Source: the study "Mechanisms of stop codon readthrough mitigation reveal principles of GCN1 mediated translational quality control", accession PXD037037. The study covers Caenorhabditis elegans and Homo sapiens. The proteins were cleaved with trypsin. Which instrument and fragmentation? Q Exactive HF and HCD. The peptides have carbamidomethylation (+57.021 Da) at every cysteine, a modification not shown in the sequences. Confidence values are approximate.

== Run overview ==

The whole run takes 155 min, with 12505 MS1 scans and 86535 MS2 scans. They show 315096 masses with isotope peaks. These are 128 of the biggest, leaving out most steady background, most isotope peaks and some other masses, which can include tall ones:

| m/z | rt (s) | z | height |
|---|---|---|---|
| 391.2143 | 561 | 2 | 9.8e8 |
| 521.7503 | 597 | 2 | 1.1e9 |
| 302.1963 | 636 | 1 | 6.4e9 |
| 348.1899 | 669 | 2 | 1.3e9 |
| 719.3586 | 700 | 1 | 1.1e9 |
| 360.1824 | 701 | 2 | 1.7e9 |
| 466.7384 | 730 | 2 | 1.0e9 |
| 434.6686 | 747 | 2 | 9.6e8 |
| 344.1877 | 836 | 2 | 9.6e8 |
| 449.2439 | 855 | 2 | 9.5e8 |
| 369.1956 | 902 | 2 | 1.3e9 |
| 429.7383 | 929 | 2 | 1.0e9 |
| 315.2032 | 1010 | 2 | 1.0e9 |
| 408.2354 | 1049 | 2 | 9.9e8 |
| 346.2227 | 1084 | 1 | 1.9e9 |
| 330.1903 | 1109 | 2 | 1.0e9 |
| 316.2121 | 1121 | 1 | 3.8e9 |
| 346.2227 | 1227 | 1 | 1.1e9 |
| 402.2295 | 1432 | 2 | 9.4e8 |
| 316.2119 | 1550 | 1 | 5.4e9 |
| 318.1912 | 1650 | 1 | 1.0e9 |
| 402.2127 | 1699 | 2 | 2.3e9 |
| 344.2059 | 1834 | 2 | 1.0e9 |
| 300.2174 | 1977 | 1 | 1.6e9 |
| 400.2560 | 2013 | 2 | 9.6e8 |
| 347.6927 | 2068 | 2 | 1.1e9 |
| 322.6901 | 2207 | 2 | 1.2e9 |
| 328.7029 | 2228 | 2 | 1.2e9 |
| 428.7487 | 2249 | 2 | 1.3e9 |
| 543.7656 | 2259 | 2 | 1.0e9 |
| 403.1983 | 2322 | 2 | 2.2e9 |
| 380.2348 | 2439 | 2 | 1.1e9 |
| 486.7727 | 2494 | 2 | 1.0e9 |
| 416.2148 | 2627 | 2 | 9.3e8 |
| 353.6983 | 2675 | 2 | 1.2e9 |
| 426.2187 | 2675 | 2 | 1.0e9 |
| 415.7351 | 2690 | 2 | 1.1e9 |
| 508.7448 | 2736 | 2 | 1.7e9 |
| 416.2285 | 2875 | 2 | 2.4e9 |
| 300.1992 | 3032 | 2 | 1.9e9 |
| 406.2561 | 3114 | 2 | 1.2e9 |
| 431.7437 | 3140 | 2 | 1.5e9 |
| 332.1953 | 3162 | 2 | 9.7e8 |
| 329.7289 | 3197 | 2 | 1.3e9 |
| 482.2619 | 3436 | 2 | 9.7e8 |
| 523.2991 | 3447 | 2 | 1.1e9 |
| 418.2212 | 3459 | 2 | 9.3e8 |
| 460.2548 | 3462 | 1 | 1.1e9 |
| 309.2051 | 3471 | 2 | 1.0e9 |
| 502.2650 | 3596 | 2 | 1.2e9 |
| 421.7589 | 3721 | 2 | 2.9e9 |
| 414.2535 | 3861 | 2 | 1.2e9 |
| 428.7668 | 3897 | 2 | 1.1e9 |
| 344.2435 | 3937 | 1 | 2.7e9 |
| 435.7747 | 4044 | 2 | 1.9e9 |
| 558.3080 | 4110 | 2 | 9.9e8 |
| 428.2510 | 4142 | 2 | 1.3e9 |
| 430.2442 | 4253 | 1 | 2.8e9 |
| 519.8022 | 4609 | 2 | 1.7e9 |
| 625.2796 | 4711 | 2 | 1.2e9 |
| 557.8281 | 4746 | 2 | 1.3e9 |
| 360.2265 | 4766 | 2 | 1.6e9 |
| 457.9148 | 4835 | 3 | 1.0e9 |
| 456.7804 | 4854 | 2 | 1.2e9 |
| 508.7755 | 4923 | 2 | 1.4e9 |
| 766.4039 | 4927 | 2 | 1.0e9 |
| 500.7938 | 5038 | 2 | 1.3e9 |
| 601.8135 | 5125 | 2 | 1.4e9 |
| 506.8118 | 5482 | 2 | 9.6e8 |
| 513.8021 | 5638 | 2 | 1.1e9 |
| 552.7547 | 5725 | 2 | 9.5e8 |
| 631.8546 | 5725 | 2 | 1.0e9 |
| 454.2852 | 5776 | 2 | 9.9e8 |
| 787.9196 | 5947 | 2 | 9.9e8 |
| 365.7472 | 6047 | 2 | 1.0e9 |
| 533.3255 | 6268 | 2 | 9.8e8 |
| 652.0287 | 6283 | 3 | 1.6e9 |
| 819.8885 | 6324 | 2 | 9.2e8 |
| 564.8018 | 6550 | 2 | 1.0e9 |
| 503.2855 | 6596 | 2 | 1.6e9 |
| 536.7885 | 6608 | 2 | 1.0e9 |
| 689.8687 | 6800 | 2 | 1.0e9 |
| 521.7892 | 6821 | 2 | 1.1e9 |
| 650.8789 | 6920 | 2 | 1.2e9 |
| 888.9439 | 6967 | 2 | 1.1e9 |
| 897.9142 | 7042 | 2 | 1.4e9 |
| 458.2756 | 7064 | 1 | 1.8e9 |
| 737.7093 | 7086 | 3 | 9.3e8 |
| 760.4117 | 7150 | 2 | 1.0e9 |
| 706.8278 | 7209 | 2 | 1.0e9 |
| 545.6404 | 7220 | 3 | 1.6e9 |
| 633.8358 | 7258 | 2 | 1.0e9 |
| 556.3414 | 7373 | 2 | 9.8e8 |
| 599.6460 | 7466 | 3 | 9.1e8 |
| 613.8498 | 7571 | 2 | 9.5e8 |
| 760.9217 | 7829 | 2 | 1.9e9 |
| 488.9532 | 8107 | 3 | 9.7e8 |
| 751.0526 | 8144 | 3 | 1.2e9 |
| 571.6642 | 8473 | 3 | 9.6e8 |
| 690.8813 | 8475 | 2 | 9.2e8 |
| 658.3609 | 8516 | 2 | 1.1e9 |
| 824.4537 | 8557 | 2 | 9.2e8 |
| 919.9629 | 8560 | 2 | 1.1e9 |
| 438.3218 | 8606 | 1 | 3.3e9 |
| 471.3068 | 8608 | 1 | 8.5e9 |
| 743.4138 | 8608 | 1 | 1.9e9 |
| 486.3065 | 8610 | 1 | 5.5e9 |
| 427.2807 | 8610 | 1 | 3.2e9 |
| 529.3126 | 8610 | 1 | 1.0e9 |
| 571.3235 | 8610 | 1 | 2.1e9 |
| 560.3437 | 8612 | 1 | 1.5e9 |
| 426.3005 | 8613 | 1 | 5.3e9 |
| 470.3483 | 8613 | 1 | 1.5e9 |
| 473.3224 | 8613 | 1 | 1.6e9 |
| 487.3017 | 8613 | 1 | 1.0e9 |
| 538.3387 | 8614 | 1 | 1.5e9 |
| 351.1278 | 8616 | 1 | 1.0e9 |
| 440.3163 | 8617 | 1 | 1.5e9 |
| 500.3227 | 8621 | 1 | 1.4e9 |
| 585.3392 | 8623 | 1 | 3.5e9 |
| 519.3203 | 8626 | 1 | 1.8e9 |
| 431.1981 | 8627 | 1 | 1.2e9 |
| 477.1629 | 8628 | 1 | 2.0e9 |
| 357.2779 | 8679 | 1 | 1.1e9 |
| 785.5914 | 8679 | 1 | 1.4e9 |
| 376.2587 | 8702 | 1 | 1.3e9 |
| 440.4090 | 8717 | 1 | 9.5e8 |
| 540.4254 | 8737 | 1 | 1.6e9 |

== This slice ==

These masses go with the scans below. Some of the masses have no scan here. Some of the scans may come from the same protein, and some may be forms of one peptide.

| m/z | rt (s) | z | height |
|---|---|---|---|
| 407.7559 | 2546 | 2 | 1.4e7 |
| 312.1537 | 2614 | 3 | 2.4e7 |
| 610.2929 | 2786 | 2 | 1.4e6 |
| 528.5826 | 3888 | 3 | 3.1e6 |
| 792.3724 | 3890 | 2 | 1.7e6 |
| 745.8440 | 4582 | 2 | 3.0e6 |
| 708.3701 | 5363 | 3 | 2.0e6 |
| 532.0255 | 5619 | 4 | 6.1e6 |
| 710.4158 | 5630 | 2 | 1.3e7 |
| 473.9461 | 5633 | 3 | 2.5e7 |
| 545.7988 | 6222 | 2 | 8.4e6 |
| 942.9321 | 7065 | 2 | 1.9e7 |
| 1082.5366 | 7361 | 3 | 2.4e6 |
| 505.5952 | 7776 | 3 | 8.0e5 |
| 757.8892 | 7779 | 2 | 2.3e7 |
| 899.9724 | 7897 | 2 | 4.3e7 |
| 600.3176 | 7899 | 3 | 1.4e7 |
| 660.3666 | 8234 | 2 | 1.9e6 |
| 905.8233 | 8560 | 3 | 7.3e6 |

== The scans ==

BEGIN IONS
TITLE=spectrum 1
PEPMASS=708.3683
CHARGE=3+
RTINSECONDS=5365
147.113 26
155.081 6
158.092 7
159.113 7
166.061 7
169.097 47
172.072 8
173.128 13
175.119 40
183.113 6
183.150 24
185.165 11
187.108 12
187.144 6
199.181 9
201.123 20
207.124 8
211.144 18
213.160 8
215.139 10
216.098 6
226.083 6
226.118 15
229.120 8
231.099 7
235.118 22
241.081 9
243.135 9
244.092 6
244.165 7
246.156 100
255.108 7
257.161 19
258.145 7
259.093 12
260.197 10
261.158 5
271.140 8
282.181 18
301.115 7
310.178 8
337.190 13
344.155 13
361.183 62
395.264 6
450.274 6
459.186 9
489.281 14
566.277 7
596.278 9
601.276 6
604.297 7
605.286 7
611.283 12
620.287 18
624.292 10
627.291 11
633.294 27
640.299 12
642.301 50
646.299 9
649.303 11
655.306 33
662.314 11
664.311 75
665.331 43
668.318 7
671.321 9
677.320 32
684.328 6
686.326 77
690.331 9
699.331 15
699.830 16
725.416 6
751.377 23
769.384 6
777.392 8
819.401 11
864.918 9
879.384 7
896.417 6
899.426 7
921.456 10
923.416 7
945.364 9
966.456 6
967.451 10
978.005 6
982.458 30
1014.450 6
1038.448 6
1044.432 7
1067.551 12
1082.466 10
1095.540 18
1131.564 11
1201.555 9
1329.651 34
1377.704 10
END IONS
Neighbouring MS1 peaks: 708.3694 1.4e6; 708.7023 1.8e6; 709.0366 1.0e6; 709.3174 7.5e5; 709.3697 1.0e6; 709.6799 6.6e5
Suggested sequence: APLLENGVPHIYNTDEGRK [99%]
Protein: Zinc transporter 2 (cdf-2, Q22541)
Ion assignments: b2 = 169.097, y11^2+ = 665.331, y11 = 1329.651, y8 = 982.458, y1 = 147.113, y9 = 1095.540, b3 = 282.181, y4 = 489.281, y7 = 819.401, y16^2+ = 921.456, y15^2+ = 864.918, y5 = 604.297, y17^2+ = 978.005, b4 = 395.264

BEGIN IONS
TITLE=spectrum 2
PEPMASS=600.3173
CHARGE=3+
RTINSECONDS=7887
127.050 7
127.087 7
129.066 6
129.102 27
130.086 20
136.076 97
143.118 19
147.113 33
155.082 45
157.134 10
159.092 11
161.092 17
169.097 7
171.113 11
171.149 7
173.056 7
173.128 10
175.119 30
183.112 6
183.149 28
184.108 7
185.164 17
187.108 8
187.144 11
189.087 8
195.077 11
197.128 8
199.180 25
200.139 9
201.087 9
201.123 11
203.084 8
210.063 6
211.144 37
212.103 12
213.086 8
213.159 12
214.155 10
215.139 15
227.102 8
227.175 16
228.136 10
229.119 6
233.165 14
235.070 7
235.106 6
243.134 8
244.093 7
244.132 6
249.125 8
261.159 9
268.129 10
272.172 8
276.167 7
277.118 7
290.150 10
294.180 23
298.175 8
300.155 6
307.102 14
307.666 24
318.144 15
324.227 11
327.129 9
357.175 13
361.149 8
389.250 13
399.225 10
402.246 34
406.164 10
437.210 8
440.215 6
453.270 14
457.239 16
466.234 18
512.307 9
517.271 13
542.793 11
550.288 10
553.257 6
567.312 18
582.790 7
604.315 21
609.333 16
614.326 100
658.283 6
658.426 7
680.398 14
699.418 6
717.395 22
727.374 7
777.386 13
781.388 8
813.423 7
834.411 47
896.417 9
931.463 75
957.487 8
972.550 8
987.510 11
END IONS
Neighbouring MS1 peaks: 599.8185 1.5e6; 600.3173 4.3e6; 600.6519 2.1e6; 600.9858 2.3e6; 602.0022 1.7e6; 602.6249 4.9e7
Suggested sequence: TSPLIENLPGYPDNIR [99%]
Protein: Strictosidine synthase conserved region domain-containing protein (CELE_T12G3.4, Q22437)
Ion assignments: y5 = 614.326, immonium Y = 136.076, y8 = 931.463, y7 = 834.411, y3 = 402.246, y1 = 175.119, y5^2+ = 307.666, y8^2+ = 466.234, int(PLIEN) = 567.312, a2 = 161.092, int(PGY) = 318.144, int(PLIENL) = 680.398, int(PLIE) = 453.270, int(IEN) = 357.175, y4 = 517.271, y6 = 777.386, int(PLI) = 324.227, b3-H2O = 268.129, b4 = 399.225, int(PDN) = 327.129, b5 = 512.307, int(SPL) = 298.175, b2 = 189.087, int(PDNI) = 440.215

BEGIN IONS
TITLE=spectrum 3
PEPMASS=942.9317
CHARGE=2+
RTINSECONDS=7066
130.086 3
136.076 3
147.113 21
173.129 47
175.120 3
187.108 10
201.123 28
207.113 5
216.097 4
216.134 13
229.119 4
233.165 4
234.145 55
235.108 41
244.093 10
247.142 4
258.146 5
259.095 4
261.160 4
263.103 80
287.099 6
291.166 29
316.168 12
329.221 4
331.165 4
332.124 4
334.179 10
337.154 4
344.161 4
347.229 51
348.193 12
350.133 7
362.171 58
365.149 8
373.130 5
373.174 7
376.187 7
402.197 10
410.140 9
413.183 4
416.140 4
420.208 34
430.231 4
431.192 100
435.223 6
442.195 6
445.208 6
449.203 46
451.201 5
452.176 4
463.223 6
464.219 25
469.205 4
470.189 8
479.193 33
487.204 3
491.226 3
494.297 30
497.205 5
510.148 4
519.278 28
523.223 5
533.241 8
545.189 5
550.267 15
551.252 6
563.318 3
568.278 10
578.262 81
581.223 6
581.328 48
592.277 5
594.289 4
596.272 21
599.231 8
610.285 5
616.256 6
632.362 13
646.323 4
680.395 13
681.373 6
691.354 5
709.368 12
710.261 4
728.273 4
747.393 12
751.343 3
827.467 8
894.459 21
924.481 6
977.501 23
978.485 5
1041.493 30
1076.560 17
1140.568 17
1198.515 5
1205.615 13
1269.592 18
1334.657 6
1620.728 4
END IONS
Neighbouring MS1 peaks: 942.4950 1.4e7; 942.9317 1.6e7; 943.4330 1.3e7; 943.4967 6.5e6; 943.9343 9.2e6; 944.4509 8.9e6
Suggested sequence: SLGDNEEVM[Oxidation]FDIVEGSK [99%]
Protein: CSD domain-containing protein (cey-1, O62213)
Ion assignments: y2 = 234.145, a2 = 173.129, y4 = 420.208, y9 = 1041.493, y3 = 291.166, y5 = 519.278, b2 = 201.123, y9-CH4SO = 977.501, y1 = 147.113, y8 = 894.459, y11 = 1269.592, y10 = 1140.568, y10-CH4SO = 1076.560, y6 = 632.362, y2-H2O = 216.134, y7 = 747.393, y4-H2O = 402.197, int(M[Oxidation]FD) = 410.140, b6-NH3 = 599.231, b5-NH3 = 470.189, int(FDI) = 376.187, b4 = 373.174, y12-CH4SO = 1334.657, int(GDN) = 287.099, b6 = 616.256, b3 = 258.146, int(EVM[Oxidation]F) = 523.223, b5-H2O = 469.205, int(GDNE) = 416.140, b7-NH3 = 728.273, y1-NH3 = 130.086

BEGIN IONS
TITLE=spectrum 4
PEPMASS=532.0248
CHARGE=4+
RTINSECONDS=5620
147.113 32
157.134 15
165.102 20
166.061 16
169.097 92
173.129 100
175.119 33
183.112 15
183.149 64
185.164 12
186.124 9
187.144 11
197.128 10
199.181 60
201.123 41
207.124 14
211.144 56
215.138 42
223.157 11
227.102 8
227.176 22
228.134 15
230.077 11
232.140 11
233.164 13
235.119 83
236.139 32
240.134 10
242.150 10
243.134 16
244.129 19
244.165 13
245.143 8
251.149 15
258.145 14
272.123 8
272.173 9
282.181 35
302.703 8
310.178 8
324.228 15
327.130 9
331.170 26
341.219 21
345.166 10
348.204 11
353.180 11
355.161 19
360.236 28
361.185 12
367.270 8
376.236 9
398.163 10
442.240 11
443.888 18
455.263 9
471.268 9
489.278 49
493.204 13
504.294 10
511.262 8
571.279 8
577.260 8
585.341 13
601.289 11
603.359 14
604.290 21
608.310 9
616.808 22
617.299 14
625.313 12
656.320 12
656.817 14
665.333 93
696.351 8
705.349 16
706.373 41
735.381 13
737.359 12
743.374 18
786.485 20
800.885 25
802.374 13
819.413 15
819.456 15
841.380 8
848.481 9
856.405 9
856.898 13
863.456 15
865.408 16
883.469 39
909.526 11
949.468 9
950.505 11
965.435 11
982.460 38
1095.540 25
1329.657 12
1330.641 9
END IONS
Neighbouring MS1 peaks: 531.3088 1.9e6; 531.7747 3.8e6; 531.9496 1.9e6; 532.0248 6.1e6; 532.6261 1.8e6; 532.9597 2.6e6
Suggested sequence: APLLEN[Deamidated]GVPHIYNTDEGRK via the M+1 peak [90%]
Protein: Zinc transporter 2 (cdf-2, Q22541)
Ion assignments: y11^2+ = 665.333, b2 = 169.097, y4 = 489.278, y8 = 982.460, b3 = 282.181, y1 = 147.113, y4-H2O^2+ = 236.139, y3 = 360.236, y14^2+ = 800.885, y9 = 1095.540, y10^2+ = 616.808, y11^3+ = 443.888, y13^2+ = 743.374, y15^2+ = 865.408, y6 = 705.349, int(PLL) = 324.228, y11-NH3^2+ = 656.817, y15-NH3^2+ = 856.898, y7-NH3 = 802.374, y11-H2O^2+ = 656.320, int(PHIYN) = 625.313, y11 = 1329.657, y8-NH3 = 965.435, y6^2+ = 353.180, int(PHI) = 348.204, y4-H2O = 471.268, y15-H2O^2+ = 856.405, int(N[Deamidated]GV) = 272.123, y4^2+ = 245.143, b7 = 696.351

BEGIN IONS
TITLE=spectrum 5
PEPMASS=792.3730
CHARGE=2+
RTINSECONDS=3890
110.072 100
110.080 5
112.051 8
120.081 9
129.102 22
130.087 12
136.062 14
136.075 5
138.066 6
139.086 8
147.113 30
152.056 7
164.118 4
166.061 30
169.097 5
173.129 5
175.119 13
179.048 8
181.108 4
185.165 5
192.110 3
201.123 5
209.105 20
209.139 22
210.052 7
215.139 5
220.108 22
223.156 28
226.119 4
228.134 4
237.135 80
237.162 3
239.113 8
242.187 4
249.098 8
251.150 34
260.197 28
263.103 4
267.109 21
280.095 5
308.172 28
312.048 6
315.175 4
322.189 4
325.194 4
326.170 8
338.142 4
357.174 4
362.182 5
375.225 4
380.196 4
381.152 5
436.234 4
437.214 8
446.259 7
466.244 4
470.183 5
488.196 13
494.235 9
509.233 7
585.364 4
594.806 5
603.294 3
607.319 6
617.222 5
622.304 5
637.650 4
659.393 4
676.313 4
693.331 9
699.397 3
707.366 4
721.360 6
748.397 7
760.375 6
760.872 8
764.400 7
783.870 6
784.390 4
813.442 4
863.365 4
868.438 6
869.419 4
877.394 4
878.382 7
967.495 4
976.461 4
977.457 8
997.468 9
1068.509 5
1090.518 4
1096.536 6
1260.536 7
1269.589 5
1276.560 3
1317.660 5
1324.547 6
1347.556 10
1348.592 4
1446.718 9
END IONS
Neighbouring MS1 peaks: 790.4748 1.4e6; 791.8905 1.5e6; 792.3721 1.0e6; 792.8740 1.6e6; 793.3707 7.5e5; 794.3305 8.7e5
Suggested sequence: HLEEM[Oxidation]DNGGPLDIK [99%]
Protein: peptidylprolyl isomerase (fkb-7, O61826)
Ion assignments: immonium H = 110.072, b2 = 251.150, y1 = 147.113, y2 = 260.197, a2 = 223.156, y1-H2O = 129.102, y1-NH3 = 130.087, precursor-CH4SO^2+ M+1 = 760.872, int(PLD) = 326.170, b4 = 509.233, precursor-NH3^2+ = 783.870, b12 = 1324.547, precursor-CH4SO^2+ = 760.375, b3-H2O = 362.182, y12-CH4SO = 1269.589, b3 = 380.196, y8 = 813.442, y5 = 585.364, y2-H2O = 242.187, y3 = 375.225, y7 = 699.397
Probably mixed in: HENLIVSGGDDGELK [z=2] - b2 = 267.109, b3 = 381.152, y4 = 446.259, b4 = 494.235, b5 = 607.319, y6 = 676.313, y9 = 877.394, y10 = 976.461

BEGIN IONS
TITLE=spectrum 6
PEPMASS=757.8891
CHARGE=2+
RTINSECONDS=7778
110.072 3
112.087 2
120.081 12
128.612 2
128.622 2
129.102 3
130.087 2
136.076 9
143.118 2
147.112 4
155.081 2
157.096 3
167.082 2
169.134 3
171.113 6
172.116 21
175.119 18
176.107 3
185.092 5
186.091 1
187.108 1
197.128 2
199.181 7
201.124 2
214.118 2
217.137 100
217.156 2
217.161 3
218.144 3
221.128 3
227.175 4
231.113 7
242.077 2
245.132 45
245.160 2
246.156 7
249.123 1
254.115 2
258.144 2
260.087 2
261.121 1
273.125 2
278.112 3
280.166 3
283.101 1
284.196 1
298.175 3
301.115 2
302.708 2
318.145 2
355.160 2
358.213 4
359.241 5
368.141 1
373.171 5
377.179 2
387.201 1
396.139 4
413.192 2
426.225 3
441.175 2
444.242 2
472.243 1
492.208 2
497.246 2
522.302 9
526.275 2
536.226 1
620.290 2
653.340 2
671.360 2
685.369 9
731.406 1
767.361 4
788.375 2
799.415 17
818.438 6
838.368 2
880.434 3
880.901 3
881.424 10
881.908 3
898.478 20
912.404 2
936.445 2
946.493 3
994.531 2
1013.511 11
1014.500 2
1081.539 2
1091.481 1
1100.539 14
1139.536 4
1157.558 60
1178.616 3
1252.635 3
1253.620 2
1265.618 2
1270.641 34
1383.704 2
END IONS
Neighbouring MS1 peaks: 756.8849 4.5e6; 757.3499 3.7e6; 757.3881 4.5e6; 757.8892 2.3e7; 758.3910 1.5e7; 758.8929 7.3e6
Suggested sequence: MLLGSDVNYYIAR [99%]
Protein: Strictosidine synthase conserved region domain-containing protein (CELE_T12G3.4, Q22437)
Ion assignments: a2 = 217.137, y10 = 1157.558, b2 = 245.132, y11 = 1270.641, y7 = 898.478, y1 = 175.119, y6 = 799.415, y9 = 1100.539, y8 = 1013.511, y5 = 685.369, immonium Y = 136.076, y4 = 522.302, int(LL-CO) = 199.181, y2 = 246.156, int(LG) = 171.113, y3 = 359.241, int(LGSD) = 373.171, y10-H2O = 1139.536, b3 = 358.213, int(LL) = 227.175, int(NY) = 278.112, y11-H2O = 1252.635, int(VNY) = 377.179, int(LG-CO) = 143.118, int(LGS) = 258.144, int(NYY) = 441.175, int(GSD-H2O) = 242.077, int(VN) = 214.118, y11-NH3 = 1253.620, int(GSD) = 260.087, immonium R-NH3 = 112.087, int(DVNY) = 492.208, int(LLG) = 284.196

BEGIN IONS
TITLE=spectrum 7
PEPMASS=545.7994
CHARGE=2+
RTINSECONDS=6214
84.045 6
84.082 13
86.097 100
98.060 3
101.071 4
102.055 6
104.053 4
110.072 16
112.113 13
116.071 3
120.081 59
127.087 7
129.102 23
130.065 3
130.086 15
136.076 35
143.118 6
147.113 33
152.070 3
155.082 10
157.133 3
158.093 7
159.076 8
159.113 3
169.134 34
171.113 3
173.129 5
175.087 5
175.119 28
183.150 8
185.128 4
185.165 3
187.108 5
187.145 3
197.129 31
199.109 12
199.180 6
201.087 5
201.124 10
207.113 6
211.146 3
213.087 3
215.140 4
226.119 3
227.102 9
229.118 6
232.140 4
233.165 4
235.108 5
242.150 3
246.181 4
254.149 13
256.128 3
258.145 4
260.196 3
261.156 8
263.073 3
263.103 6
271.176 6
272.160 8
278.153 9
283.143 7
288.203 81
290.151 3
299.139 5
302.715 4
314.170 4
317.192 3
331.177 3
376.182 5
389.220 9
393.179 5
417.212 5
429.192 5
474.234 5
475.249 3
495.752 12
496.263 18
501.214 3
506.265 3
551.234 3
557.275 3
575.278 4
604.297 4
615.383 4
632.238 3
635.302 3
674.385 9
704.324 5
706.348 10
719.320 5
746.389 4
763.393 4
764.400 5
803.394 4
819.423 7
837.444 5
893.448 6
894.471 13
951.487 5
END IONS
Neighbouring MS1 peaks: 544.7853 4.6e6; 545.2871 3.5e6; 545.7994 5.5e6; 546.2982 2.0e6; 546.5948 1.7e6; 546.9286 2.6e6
Suggested sequence: TGIIAEIDMK [90%]
Protein: Strictosidine synthase conserved region domain-containing protein (CELE_T12G3.4, Q22437)
Ion assignments: immonium L/I = 86.097, y1 = 147.113, y1-H2O = 129.102, y1-NH3 = 130.086, b3-H2O = 254.149, immonium K-NH3 = 84.082, y6 = 706.348, y2 = 278.153, b2 = 159.076, b3 = 272.160, y7 = 819.423, immonium E-H2O = 84.045, immonium E = 102.055, y3 = 393.179, immonium M = 104.053, int(IAE) = 314.170, y5 = 635.302, y4 = 506.265

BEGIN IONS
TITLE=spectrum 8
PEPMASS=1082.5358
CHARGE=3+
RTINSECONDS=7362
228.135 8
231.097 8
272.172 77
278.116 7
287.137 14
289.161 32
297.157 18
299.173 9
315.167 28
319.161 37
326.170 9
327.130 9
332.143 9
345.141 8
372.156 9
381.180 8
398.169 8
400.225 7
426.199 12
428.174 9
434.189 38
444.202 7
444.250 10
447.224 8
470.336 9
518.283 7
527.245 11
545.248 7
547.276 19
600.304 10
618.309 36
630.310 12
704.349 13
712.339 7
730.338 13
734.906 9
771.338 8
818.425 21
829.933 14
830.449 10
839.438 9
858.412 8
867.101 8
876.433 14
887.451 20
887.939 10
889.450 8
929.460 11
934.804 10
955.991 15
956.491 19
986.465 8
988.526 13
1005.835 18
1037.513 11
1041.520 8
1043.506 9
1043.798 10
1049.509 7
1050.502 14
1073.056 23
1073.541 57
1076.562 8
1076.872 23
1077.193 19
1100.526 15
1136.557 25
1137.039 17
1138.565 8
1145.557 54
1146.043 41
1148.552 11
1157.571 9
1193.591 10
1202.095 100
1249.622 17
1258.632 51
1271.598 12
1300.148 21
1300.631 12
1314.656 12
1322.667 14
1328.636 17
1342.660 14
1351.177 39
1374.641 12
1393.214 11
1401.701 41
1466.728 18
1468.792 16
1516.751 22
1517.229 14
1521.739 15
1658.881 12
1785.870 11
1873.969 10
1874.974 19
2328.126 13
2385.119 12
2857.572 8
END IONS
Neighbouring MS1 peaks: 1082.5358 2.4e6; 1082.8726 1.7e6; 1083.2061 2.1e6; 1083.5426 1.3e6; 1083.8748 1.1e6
Suggested sequence: VNTETGQIIESYHDQTGRVEAVSIAIDDGK [99%]
Protein: Strictosidine synthase conserved region domain-containing protein (CELE_T12G3.4, Q22437)
Ion assignments: y22^2+ = 1202.095, y21^2+ = 1145.557, y23^2+ = 1258.632, y26^2+ = 1401.701, y25^2+ = 1351.177, y4 = 434.189, y3 = 319.161, y6 = 618.309, b3 = 315.167, y21-H2O^2+ = 1136.557, precursor-NH3^3+ = 1076.872, y28^2+ = 1516.751, y8 = 818.425, y17^2+ = 887.451, b9 = 956.491, y5 = 547.276, b3-H2O = 297.157, y23-H2O^2+ = 1249.622, y21-NH3^2+ = 1137.039, y11-NH3 = 1100.526, y18^2+ = 955.991, b28^2+ = 1521.739, y25-NH3^2+ = 1342.660, int(TGQ) = 287.137, y16^2+ = 829.933, y24^2+ = 1322.667, y10 = 988.526, b7 = 730.338, b4-H2O = 426.199, b24^2+ = 1314.656, y16 = 1658.881, y19^2+ = 1037.513, b5-H2O = 527.245, y22-NH3^2+ = 1193.591, y6-H2O = 600.304, int(TET) = 332.143, int(NTE-H2O) = 327.130, int(GQI) = 299.173, b15^2+ = 858.412, int(TE) = 231.097, int(NTE) = 345.141, b7-H2O = 712.339, y29^3+ = 1049.509, b4 = 444.202, b5 = 545.248

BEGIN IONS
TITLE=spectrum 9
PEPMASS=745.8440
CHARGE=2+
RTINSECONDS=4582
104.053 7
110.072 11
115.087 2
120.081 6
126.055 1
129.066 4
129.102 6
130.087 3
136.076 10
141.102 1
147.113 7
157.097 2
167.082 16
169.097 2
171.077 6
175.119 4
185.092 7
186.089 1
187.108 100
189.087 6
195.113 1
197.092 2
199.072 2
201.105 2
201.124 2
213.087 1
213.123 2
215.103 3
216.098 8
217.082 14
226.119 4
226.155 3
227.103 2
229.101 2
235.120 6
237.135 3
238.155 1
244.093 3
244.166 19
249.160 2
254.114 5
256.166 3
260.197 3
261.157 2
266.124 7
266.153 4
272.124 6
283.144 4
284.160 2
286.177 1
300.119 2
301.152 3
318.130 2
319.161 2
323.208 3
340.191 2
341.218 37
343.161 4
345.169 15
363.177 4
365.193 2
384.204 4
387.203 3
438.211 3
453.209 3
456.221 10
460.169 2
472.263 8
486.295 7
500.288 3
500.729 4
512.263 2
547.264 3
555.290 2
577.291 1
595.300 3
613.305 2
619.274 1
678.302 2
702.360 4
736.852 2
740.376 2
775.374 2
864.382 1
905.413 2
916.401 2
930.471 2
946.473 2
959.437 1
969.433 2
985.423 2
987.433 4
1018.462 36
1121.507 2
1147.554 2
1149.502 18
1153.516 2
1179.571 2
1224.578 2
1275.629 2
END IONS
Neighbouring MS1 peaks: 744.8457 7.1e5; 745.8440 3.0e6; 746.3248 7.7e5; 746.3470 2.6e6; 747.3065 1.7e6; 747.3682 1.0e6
Suggested sequence: TDTNEDIFVHQTA [90%]
Protein: CSD domain-containing protein (cey-1, O62213)
Ion assignments: b2 = 217.082, immonium H = 110.072, y4 = 456.221, a2 = 189.087, immonium F = 120.081, y6 = 702.360, y3-H2O = 301.152, y4-H2O = 438.211, y8 = 930.471, y5 = 555.290, b3-H2O = 300.119, b2-H2O = 199.072, b3 = 318.130, y3 = 319.161

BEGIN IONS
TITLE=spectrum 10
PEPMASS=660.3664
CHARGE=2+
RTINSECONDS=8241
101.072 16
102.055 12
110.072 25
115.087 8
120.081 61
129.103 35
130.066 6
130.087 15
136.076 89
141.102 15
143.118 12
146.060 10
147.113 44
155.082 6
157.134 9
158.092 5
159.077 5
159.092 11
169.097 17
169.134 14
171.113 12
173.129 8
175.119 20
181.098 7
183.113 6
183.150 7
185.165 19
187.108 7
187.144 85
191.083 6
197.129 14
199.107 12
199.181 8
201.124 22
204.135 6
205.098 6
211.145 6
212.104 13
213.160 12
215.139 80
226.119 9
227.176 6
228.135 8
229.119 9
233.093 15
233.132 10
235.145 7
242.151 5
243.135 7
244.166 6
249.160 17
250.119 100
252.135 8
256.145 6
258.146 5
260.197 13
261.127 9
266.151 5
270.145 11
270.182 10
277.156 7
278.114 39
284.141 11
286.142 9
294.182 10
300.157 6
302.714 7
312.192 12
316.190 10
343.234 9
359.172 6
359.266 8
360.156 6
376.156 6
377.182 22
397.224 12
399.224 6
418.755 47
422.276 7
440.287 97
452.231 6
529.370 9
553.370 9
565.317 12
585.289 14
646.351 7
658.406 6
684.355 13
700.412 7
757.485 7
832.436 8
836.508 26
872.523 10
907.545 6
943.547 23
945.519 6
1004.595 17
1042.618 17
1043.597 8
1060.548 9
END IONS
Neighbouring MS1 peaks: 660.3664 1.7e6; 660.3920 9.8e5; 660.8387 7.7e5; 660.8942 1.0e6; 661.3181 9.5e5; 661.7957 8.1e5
Suggested sequence: NYVADVEGLVIK [99%]
Protein: Strictosidine synthase conserved region domain-containing protein (CELE_T12G3.4, Q22437)
Ion assignments: a2 = 250.119, immonium Y = 136.076, y1 = 147.113, b2 = 278.114, y1-H2O = 129.103, y9 = 943.547, b3 = 377.182, y10 = 1042.618, y1-NH3 = 130.087, y2 = 260.197, immonium E = 102.055, int(GLV) = 270.182, int(VAD) = 286.142, y5 = 529.370, y3 = 359.266, y7 = 757.485, y6 = 658.406, int(EGL) = 300.157, b3-H2O = 359.172, b3-NH3 = 360.156, int(VEGL) = 399.224

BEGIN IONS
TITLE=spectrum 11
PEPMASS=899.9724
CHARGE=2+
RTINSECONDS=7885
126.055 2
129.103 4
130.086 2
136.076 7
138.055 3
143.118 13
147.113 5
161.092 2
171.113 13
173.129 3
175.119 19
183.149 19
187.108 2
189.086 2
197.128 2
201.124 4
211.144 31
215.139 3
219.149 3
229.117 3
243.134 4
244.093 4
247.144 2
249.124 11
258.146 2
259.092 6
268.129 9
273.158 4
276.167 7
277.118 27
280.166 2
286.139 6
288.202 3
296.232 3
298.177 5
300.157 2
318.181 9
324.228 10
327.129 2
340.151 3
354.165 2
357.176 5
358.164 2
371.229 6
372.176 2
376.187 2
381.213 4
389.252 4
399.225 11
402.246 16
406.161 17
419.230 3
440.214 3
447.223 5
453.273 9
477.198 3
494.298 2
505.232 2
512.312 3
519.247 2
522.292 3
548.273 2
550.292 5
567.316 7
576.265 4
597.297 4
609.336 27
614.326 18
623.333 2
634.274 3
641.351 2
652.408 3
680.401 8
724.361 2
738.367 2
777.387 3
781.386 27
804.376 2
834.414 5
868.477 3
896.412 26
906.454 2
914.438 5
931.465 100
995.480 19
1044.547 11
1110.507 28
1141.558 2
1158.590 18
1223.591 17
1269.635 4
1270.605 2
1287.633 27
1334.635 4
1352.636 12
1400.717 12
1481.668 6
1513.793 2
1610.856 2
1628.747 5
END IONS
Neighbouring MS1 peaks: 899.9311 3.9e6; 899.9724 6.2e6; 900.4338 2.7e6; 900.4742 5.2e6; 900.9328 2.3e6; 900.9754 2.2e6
The same neutral mass as scan 2, in a different charge state and at about the same time. Recurring here: that scan's b4, b5, y1, y3, y5, y6, y7 and y8.
Suggested sequence: TSPLIENLPGYPDNIR [99%]
Protein: Strictosidine synthase conserved region domain-containing protein (CELE_T12G3.4, Q22437)
Ion assignments: y8 = 931.465, y11 = 1287.633, y1 = 175.119, y10 = 1158.590, y5 = 614.326, y3 = 402.246, y12 = 1400.717, b4 = 399.225, y9 = 1044.547, int(PLI) = 324.228, b3-H2O = 268.129, int(PLIE) = 453.273, int(PLIENL) = 680.401, immonium Y = 136.076, int(PLIEN) = 567.316, a4 = 371.229, b3 = 286.139, y7 = 834.414, int(IEN) = 357.176, y8-NH3 = 914.438, int(SPL) = 298.177, y5-NH3 = 597.297, b4-H2O = 381.213, y6 = 777.387, b5 = 512.312, b8 = 868.477, int(PDNI) = 440.214, y2 = 288.202, b6 = 641.351, y13 = 1513.793, b5-H2O = 494.298, y10-NH3 = 1141.558, y14 = 1610.856, a2 = 161.092, b7-NH3 = 738.367, int(SPL-H2O) = 280.166, int(PDN) = 327.129, y11-NH3 = 1270.605, b2 = 189.086, a3 = 258.146
Probably mixed in: AVFEELDVDGDGYITR [z=2] - b2 = 171.113, y2 = 276.167, b3 = 318.181, y3 = 389.252, b4 = 447.223, b5 = 576.265, y5 = 609.336, y6 = 724.361, y7 = 781.386, b7 = 804.376, y8 = 896.412, y9 = 995.480, y10 = 1110.507, y11 = 1223.591, y12 = 1352.636, y13 = 1481.668, y14 = 1628.747

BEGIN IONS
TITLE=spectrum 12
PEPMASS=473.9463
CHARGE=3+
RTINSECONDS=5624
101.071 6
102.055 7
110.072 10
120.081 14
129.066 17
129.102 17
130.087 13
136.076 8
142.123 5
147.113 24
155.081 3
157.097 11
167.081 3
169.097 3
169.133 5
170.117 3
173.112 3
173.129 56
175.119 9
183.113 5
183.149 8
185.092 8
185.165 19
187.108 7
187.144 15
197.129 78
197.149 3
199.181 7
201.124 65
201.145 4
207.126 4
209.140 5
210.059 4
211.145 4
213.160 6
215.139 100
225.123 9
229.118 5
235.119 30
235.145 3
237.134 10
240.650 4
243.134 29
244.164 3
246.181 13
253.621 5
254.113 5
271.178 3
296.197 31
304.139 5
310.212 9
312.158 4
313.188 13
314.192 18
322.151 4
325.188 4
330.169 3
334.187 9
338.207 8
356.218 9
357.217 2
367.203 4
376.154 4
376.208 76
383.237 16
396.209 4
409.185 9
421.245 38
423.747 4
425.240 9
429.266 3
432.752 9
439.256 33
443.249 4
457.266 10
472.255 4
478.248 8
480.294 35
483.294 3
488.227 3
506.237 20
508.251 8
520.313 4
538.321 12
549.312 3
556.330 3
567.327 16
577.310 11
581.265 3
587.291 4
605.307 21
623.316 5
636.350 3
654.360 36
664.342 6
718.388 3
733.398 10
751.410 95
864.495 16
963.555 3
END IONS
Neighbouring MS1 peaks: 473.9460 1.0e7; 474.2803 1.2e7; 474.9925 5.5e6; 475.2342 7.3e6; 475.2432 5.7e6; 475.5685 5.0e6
Suggested sequence: EIITVLPSSPHVK [99%]
Protein: Probable 3-hydroxyisobutyrate dehydrogenase, mitochondrial (B0250.5, Q9XTI0)
Ion assignments: a2 = 215.139, y7 = 751.410, y7^2+ = 376.208, int(TV) = 201.124, int(TV-CO) = 173.129, y6 = 654.360, y4 = 480.294, b4-H2O = 439.256, int(PH) = 235.119, b2 = 243.134, y1 = 147.113, int(PSSPHV) = 605.307, int(PSSPH) = 506.237, int(VL-CO) = 185.165, y1-H2O = 129.102, y5 = 567.327, y8 = 864.495, y3 = 383.237, y1-NH3 = 130.087, y2 = 246.181, b5-H2O = 538.321, int(PS-CO) = 157.097, immonium H = 110.072, y7-H2O = 733.398, int(HV) = 237.134, b4 = 457.266, int(VLP) = 310.212, int(PHV) = 334.187, b2-H2O = 225.123, y8^2+ = 432.752, int(SSPH) = 409.185, b3 = 356.218, int(PS) = 185.092, int(LP-CO) = 183.149, b3-H2O = 338.207, a1 = 102.055, int(VL) = 213.160, int(SPH-H2O) = 304.139, int(HV-CO) = 209.140, int(TV-H2O) = 183.113, int(LP) = 211.145, int(SPH) = 322.151, int(PH-CO) = 207.126, y4^2+ = 240.650, y7-H2O^2+ = 367.203, y8-H2O^2+ = 423.747, b5 = 556.330, y6-H2O = 636.350, int(PS-H2O) = 167.081, y5-H2O = 549.312, y9 = 963.555

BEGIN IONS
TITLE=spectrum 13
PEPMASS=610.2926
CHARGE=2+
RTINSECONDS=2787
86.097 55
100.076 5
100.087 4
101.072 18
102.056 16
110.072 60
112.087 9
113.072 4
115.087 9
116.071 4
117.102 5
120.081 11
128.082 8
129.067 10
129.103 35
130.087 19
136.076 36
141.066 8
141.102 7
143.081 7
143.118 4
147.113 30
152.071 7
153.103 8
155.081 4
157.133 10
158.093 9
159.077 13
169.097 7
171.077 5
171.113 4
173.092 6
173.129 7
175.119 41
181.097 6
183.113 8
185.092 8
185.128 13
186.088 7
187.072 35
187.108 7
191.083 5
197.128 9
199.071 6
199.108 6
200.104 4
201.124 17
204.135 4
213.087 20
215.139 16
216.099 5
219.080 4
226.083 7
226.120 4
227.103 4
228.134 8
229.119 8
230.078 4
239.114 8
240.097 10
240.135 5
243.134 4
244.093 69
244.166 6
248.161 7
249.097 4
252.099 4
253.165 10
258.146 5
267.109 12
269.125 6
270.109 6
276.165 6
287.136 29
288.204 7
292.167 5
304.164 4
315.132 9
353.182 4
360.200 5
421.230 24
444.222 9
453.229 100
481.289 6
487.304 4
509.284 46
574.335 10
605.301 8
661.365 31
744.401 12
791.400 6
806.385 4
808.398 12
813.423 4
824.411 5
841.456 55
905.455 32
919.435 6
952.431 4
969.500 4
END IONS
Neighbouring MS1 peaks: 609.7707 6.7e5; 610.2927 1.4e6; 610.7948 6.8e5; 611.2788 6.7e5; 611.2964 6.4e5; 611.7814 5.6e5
Suggested sequence: GEGAPM[Oxidation]SSAQIR [99%]
Protein: peptidylprolyl isomerase (fkb-7, O61826)
Ion assignments: y8^2+ = 453.229, b3 = 244.093, immonium L/I = 86.097, y8-CH4SO = 841.456, y1 = 175.119, b2 = 187.072, y8 = 905.455, y6 = 661.365, a4 = 287.136, y8-CH4SO^2+ = 421.230, immonium Q = 101.072, immonium E = 102.056, a2 = 159.077, y7 = 808.398, y7-CH4SO = 744.401, y5 = 574.335, immonium R-NH3 = 112.087, y1-NH3 = 158.093, b4 = 315.132, y8-H2O^2+ = 444.222, y2 = 288.204, b3-H2O = 226.083, a3 = 216.099, int(GAP) = 226.120, y4 = 487.304

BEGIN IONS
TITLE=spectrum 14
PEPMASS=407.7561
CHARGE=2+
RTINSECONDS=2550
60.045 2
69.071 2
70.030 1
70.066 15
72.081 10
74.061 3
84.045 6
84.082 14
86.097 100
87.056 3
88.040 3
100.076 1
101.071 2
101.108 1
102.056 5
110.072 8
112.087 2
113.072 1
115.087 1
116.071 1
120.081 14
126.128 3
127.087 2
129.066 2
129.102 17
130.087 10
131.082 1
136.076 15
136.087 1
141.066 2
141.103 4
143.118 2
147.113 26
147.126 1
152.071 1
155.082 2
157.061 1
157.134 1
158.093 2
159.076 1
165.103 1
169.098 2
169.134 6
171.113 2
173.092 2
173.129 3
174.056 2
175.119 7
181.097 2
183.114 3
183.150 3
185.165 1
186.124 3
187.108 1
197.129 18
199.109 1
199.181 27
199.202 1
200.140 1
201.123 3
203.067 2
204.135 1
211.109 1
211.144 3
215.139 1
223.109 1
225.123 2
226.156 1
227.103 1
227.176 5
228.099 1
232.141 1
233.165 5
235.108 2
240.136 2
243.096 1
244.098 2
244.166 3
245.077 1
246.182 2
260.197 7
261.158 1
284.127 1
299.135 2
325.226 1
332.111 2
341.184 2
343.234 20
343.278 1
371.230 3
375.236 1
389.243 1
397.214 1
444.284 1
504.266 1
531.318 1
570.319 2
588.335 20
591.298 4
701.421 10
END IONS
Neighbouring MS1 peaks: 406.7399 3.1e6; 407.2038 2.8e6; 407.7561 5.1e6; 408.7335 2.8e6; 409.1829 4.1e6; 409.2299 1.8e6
Suggested sequence: ILGSTPVK [99%]
Protein: Strictosidine synthase conserved region domain-containing protein (CELE_T12G3.4, Q22437)
Ion assignments: immonium L/I = 86.097, a2 = 199.181, y1 = 147.113, y6 = 588.335, y3 = 343.234, int(PV) = 197.129, y1-H2O = 129.102, immonium P = 70.066, immonium K-NH3 = 84.082, y1-NH3 = 130.087, y7 = 701.421, immonium V = 72.081, int(PV-CO) = 169.134, b2 = 227.176, immonium T = 74.061, b4 = 371.230, immonium S = 60.045, int(TP-H2O) = 181.097, int(LG-CO) = 143.118, y2 = 246.182, int(LG) = 171.113, y4 = 444.284, int(TP) = 199.109, y5 = 531.318, y3-H2O = 325.226, immonium K = 101.108

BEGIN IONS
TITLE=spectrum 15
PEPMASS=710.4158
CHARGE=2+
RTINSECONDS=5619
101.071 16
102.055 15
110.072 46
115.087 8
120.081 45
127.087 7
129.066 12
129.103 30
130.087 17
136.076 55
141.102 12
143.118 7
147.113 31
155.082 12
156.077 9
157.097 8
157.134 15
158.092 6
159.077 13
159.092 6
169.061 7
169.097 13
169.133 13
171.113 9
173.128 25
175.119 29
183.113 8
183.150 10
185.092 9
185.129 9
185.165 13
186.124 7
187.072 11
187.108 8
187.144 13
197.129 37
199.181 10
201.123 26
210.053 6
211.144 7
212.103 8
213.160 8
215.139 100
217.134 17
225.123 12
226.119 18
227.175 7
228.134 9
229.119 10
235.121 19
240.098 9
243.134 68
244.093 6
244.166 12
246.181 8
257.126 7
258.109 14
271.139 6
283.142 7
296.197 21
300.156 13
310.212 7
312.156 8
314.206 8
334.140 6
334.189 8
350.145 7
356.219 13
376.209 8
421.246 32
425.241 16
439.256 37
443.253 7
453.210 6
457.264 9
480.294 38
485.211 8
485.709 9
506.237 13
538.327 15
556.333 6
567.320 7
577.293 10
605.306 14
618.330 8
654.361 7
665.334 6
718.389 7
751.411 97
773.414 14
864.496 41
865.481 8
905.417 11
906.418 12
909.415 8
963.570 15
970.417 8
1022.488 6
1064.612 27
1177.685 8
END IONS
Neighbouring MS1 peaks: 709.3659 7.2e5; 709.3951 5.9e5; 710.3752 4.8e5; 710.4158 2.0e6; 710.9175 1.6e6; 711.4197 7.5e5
Same neutral mass as scan 12, in a different charge state and at about the same time. Shared peaks include that scan's y2, y4, y5, y6, y7, y7^2+, y8 and y9.
Suggested sequence: EIITVLPSSPHVK [99%]
Protein: Probable 3-hydroxyisobutyrate dehydrogenase, mitochondrial (B0250.5, Q9XTI0)
Ion assignments: a2 = 215.139, y7 = 751.411, b2 = 243.134, immonium H = 110.072, y8 = 864.496, y4 = 480.294, b4-H2O = 439.256, y1 = 147.113, y1-H2O = 129.103, y10 = 1064.612, int(ITV-H2O) = 296.197, y1-NH3 = 130.087, b5-H2O = 538.327, y9 = 963.570, a1 = 102.055, int(PSSPHV) = 605.306, int(PSSPH) = 506.237, b3 = 356.219, b2-H2O = 225.123, b4 = 457.264, int(ITV) = 314.206, y11 = 1177.685, int(PHV) = 334.189, y2 = 246.181, y7^2+ = 376.209, y6 = 654.361, y5 = 567.320, int(VLP) = 310.212, b5 = 556.333

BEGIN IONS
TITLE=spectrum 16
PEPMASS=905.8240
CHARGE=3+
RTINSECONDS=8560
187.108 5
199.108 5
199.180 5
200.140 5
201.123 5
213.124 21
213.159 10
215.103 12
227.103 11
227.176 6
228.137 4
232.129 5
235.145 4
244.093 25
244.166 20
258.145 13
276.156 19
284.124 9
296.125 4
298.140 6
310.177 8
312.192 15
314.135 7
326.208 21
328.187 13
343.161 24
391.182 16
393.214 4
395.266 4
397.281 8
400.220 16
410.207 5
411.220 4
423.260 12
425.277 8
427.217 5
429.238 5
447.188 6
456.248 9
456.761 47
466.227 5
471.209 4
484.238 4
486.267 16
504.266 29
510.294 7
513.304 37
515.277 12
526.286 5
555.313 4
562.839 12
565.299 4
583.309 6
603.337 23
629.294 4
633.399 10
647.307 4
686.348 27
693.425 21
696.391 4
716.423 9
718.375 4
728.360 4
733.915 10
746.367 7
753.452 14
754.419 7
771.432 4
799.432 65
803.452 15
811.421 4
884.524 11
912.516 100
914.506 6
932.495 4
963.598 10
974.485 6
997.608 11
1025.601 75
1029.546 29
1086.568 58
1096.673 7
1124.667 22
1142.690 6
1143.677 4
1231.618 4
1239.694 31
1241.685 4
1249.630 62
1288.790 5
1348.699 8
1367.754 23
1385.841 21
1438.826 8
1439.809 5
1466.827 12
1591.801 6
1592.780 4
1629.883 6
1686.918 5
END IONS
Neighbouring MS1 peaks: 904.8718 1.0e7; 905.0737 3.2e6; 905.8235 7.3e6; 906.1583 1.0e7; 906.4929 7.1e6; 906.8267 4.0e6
Suggested sequence: RLTDAELLLVDQVYGPESLVLDEK [99%]
Protein: Strictosidine synthase conserved region domain-containing protein (CELE_T12G3.4, Q22437)
Ion assignments: b8 = 912.516, b9 = 1025.601, b7 = 799.432, y11 = 1249.630, y10 = 1086.568, b8^2+ = 456.761, b9^2+ = 513.304, b11 = 1239.694, y9 = 1029.546, y4 = 504.266, b6 = 686.348, int(DQ) = 244.093, int(VDQ) = 343.161, y5 = 603.337, b12 = 1367.754, b10 = 1124.667, y2 = 276.156, b7^2+ = 400.220, b4 = 486.267, y3 = 391.182, y7 = 803.452, y2-H2O = 258.145, int(LVD) = 328.187, b10^2+ = 562.839, b13 = 1466.827, y9^2+ = 515.277, int(VD) = 215.103, a8 = 884.524, int(PE) = 227.103, a9 = 997.608, b13^2+ = 733.915, int(LV) = 213.159, int(GPE) = 284.124, y6 = 716.423, int(LVDQ) = 456.248, a13 = 1438.826, y12 = 1348.699, a10 = 1096.673, int(PES) = 314.135, int(LL) = 227.176, y14 = 1591.801, b14 = 1629.883, int(YGPE) = 447.188, int(SL) = 201.123, int(PESL) = 427.217, int(ESLV) = 429.238, int(PE-CO) = 199.108, b15 = 1686.918, int(VD-CO) = 187.108, int(PESLV) = 526.286, int(LL-CO) = 199.180, int(QV-CO) = 200.140, y8 = 932.495, y11-H2O = 1231.618, a7 = 771.432, int(PES-H2O) = 296.125, int(QV) = 228.137

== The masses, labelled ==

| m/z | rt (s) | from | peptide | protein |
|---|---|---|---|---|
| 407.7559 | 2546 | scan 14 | ILGSTPVK | Strictosidine synthase conserved region domain-containing protein (Q22437) |
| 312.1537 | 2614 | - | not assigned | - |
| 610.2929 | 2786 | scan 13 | GEGAPM[Oxidation]SSAQIR | fkb-7 |
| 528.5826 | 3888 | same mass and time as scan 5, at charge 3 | HLEEM[Oxidation]DNGGPLDIK | fkb-7 |
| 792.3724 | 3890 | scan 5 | HLEEM[Oxidation]DNGGPLDIK | fkb-7 |
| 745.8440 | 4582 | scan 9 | TDTNEDIFVHQTA | cey-1 |
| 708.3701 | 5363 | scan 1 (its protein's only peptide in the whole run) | APLLENGVPHIYNTDEGRK | cdf-2 (rests on one peptide) |
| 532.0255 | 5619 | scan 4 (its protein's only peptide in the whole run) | APLLEN[Deamidated]GVPHIYNTDEGRK via the M+1 peak | cdf-2 (rests on one peptide) |
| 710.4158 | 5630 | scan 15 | EIITVLPSSPHVK | B0250.5 |
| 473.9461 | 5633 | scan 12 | EIITVLPSSPHVK | B0250.5 |
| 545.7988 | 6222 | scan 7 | TGIIAEIDMK | Strictosidine synthase conserved region domain-containing protein (Q22437) |
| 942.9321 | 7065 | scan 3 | SLGDNEEVM[Oxidation]FDIVEGSK | cey-1 |
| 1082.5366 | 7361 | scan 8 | VNTETGQIIESYHDQTGRVEAVSIAIDDGK | Strictosidine synthase conserved region domain-containing protein (Q22437) |
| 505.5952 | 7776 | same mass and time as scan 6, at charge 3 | MLLGSDVNYYIAR | Strictosidine synthase conserved region domain-containing protein (Q22437) |
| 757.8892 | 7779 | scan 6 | MLLGSDVNYYIAR | Strictosidine synthase conserved region domain-containing protein (Q22437) |
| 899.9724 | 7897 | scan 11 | TSPLIENLPGYPDNIR | Strictosidine synthase conserved region domain-containing protein (Q22437) |
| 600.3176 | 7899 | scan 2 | TSPLIENLPGYPDNIR | Strictosidine synthase conserved region domain-containing protein (Q22437) |
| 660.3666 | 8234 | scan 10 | NYVADVEGLVIK | Strictosidine synthase conserved region domain-containing protein (Q22437) |
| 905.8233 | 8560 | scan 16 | RLTDAELLLVDQVYGPESLVLDEK | Strictosidine synthase conserved region domain-containing protein (Q22437) |

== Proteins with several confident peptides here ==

- Scans 2, 6, 7, 8, 10, 11, 14 and 16: 7 peptides of Strictosidine synthase conserved region domain-containing protein (CELE_T12G3.4, Q22437). These scans cover residues 44-51, 97-120, 130-139, 327-342, 388-429 and 432-444 of its 447 residues.
- Scans 3 and 9: 2 peptides of CSD domain-containing protein (cey-1, O62213). These scans cover residues 40-52 and 64-80 of its 208 residues.
- Scans 5 and 13: 2 peptides of peptidylprolyl isomerase (fkb-7, O61826). These scans cover residues 51-76 of its 318 residues.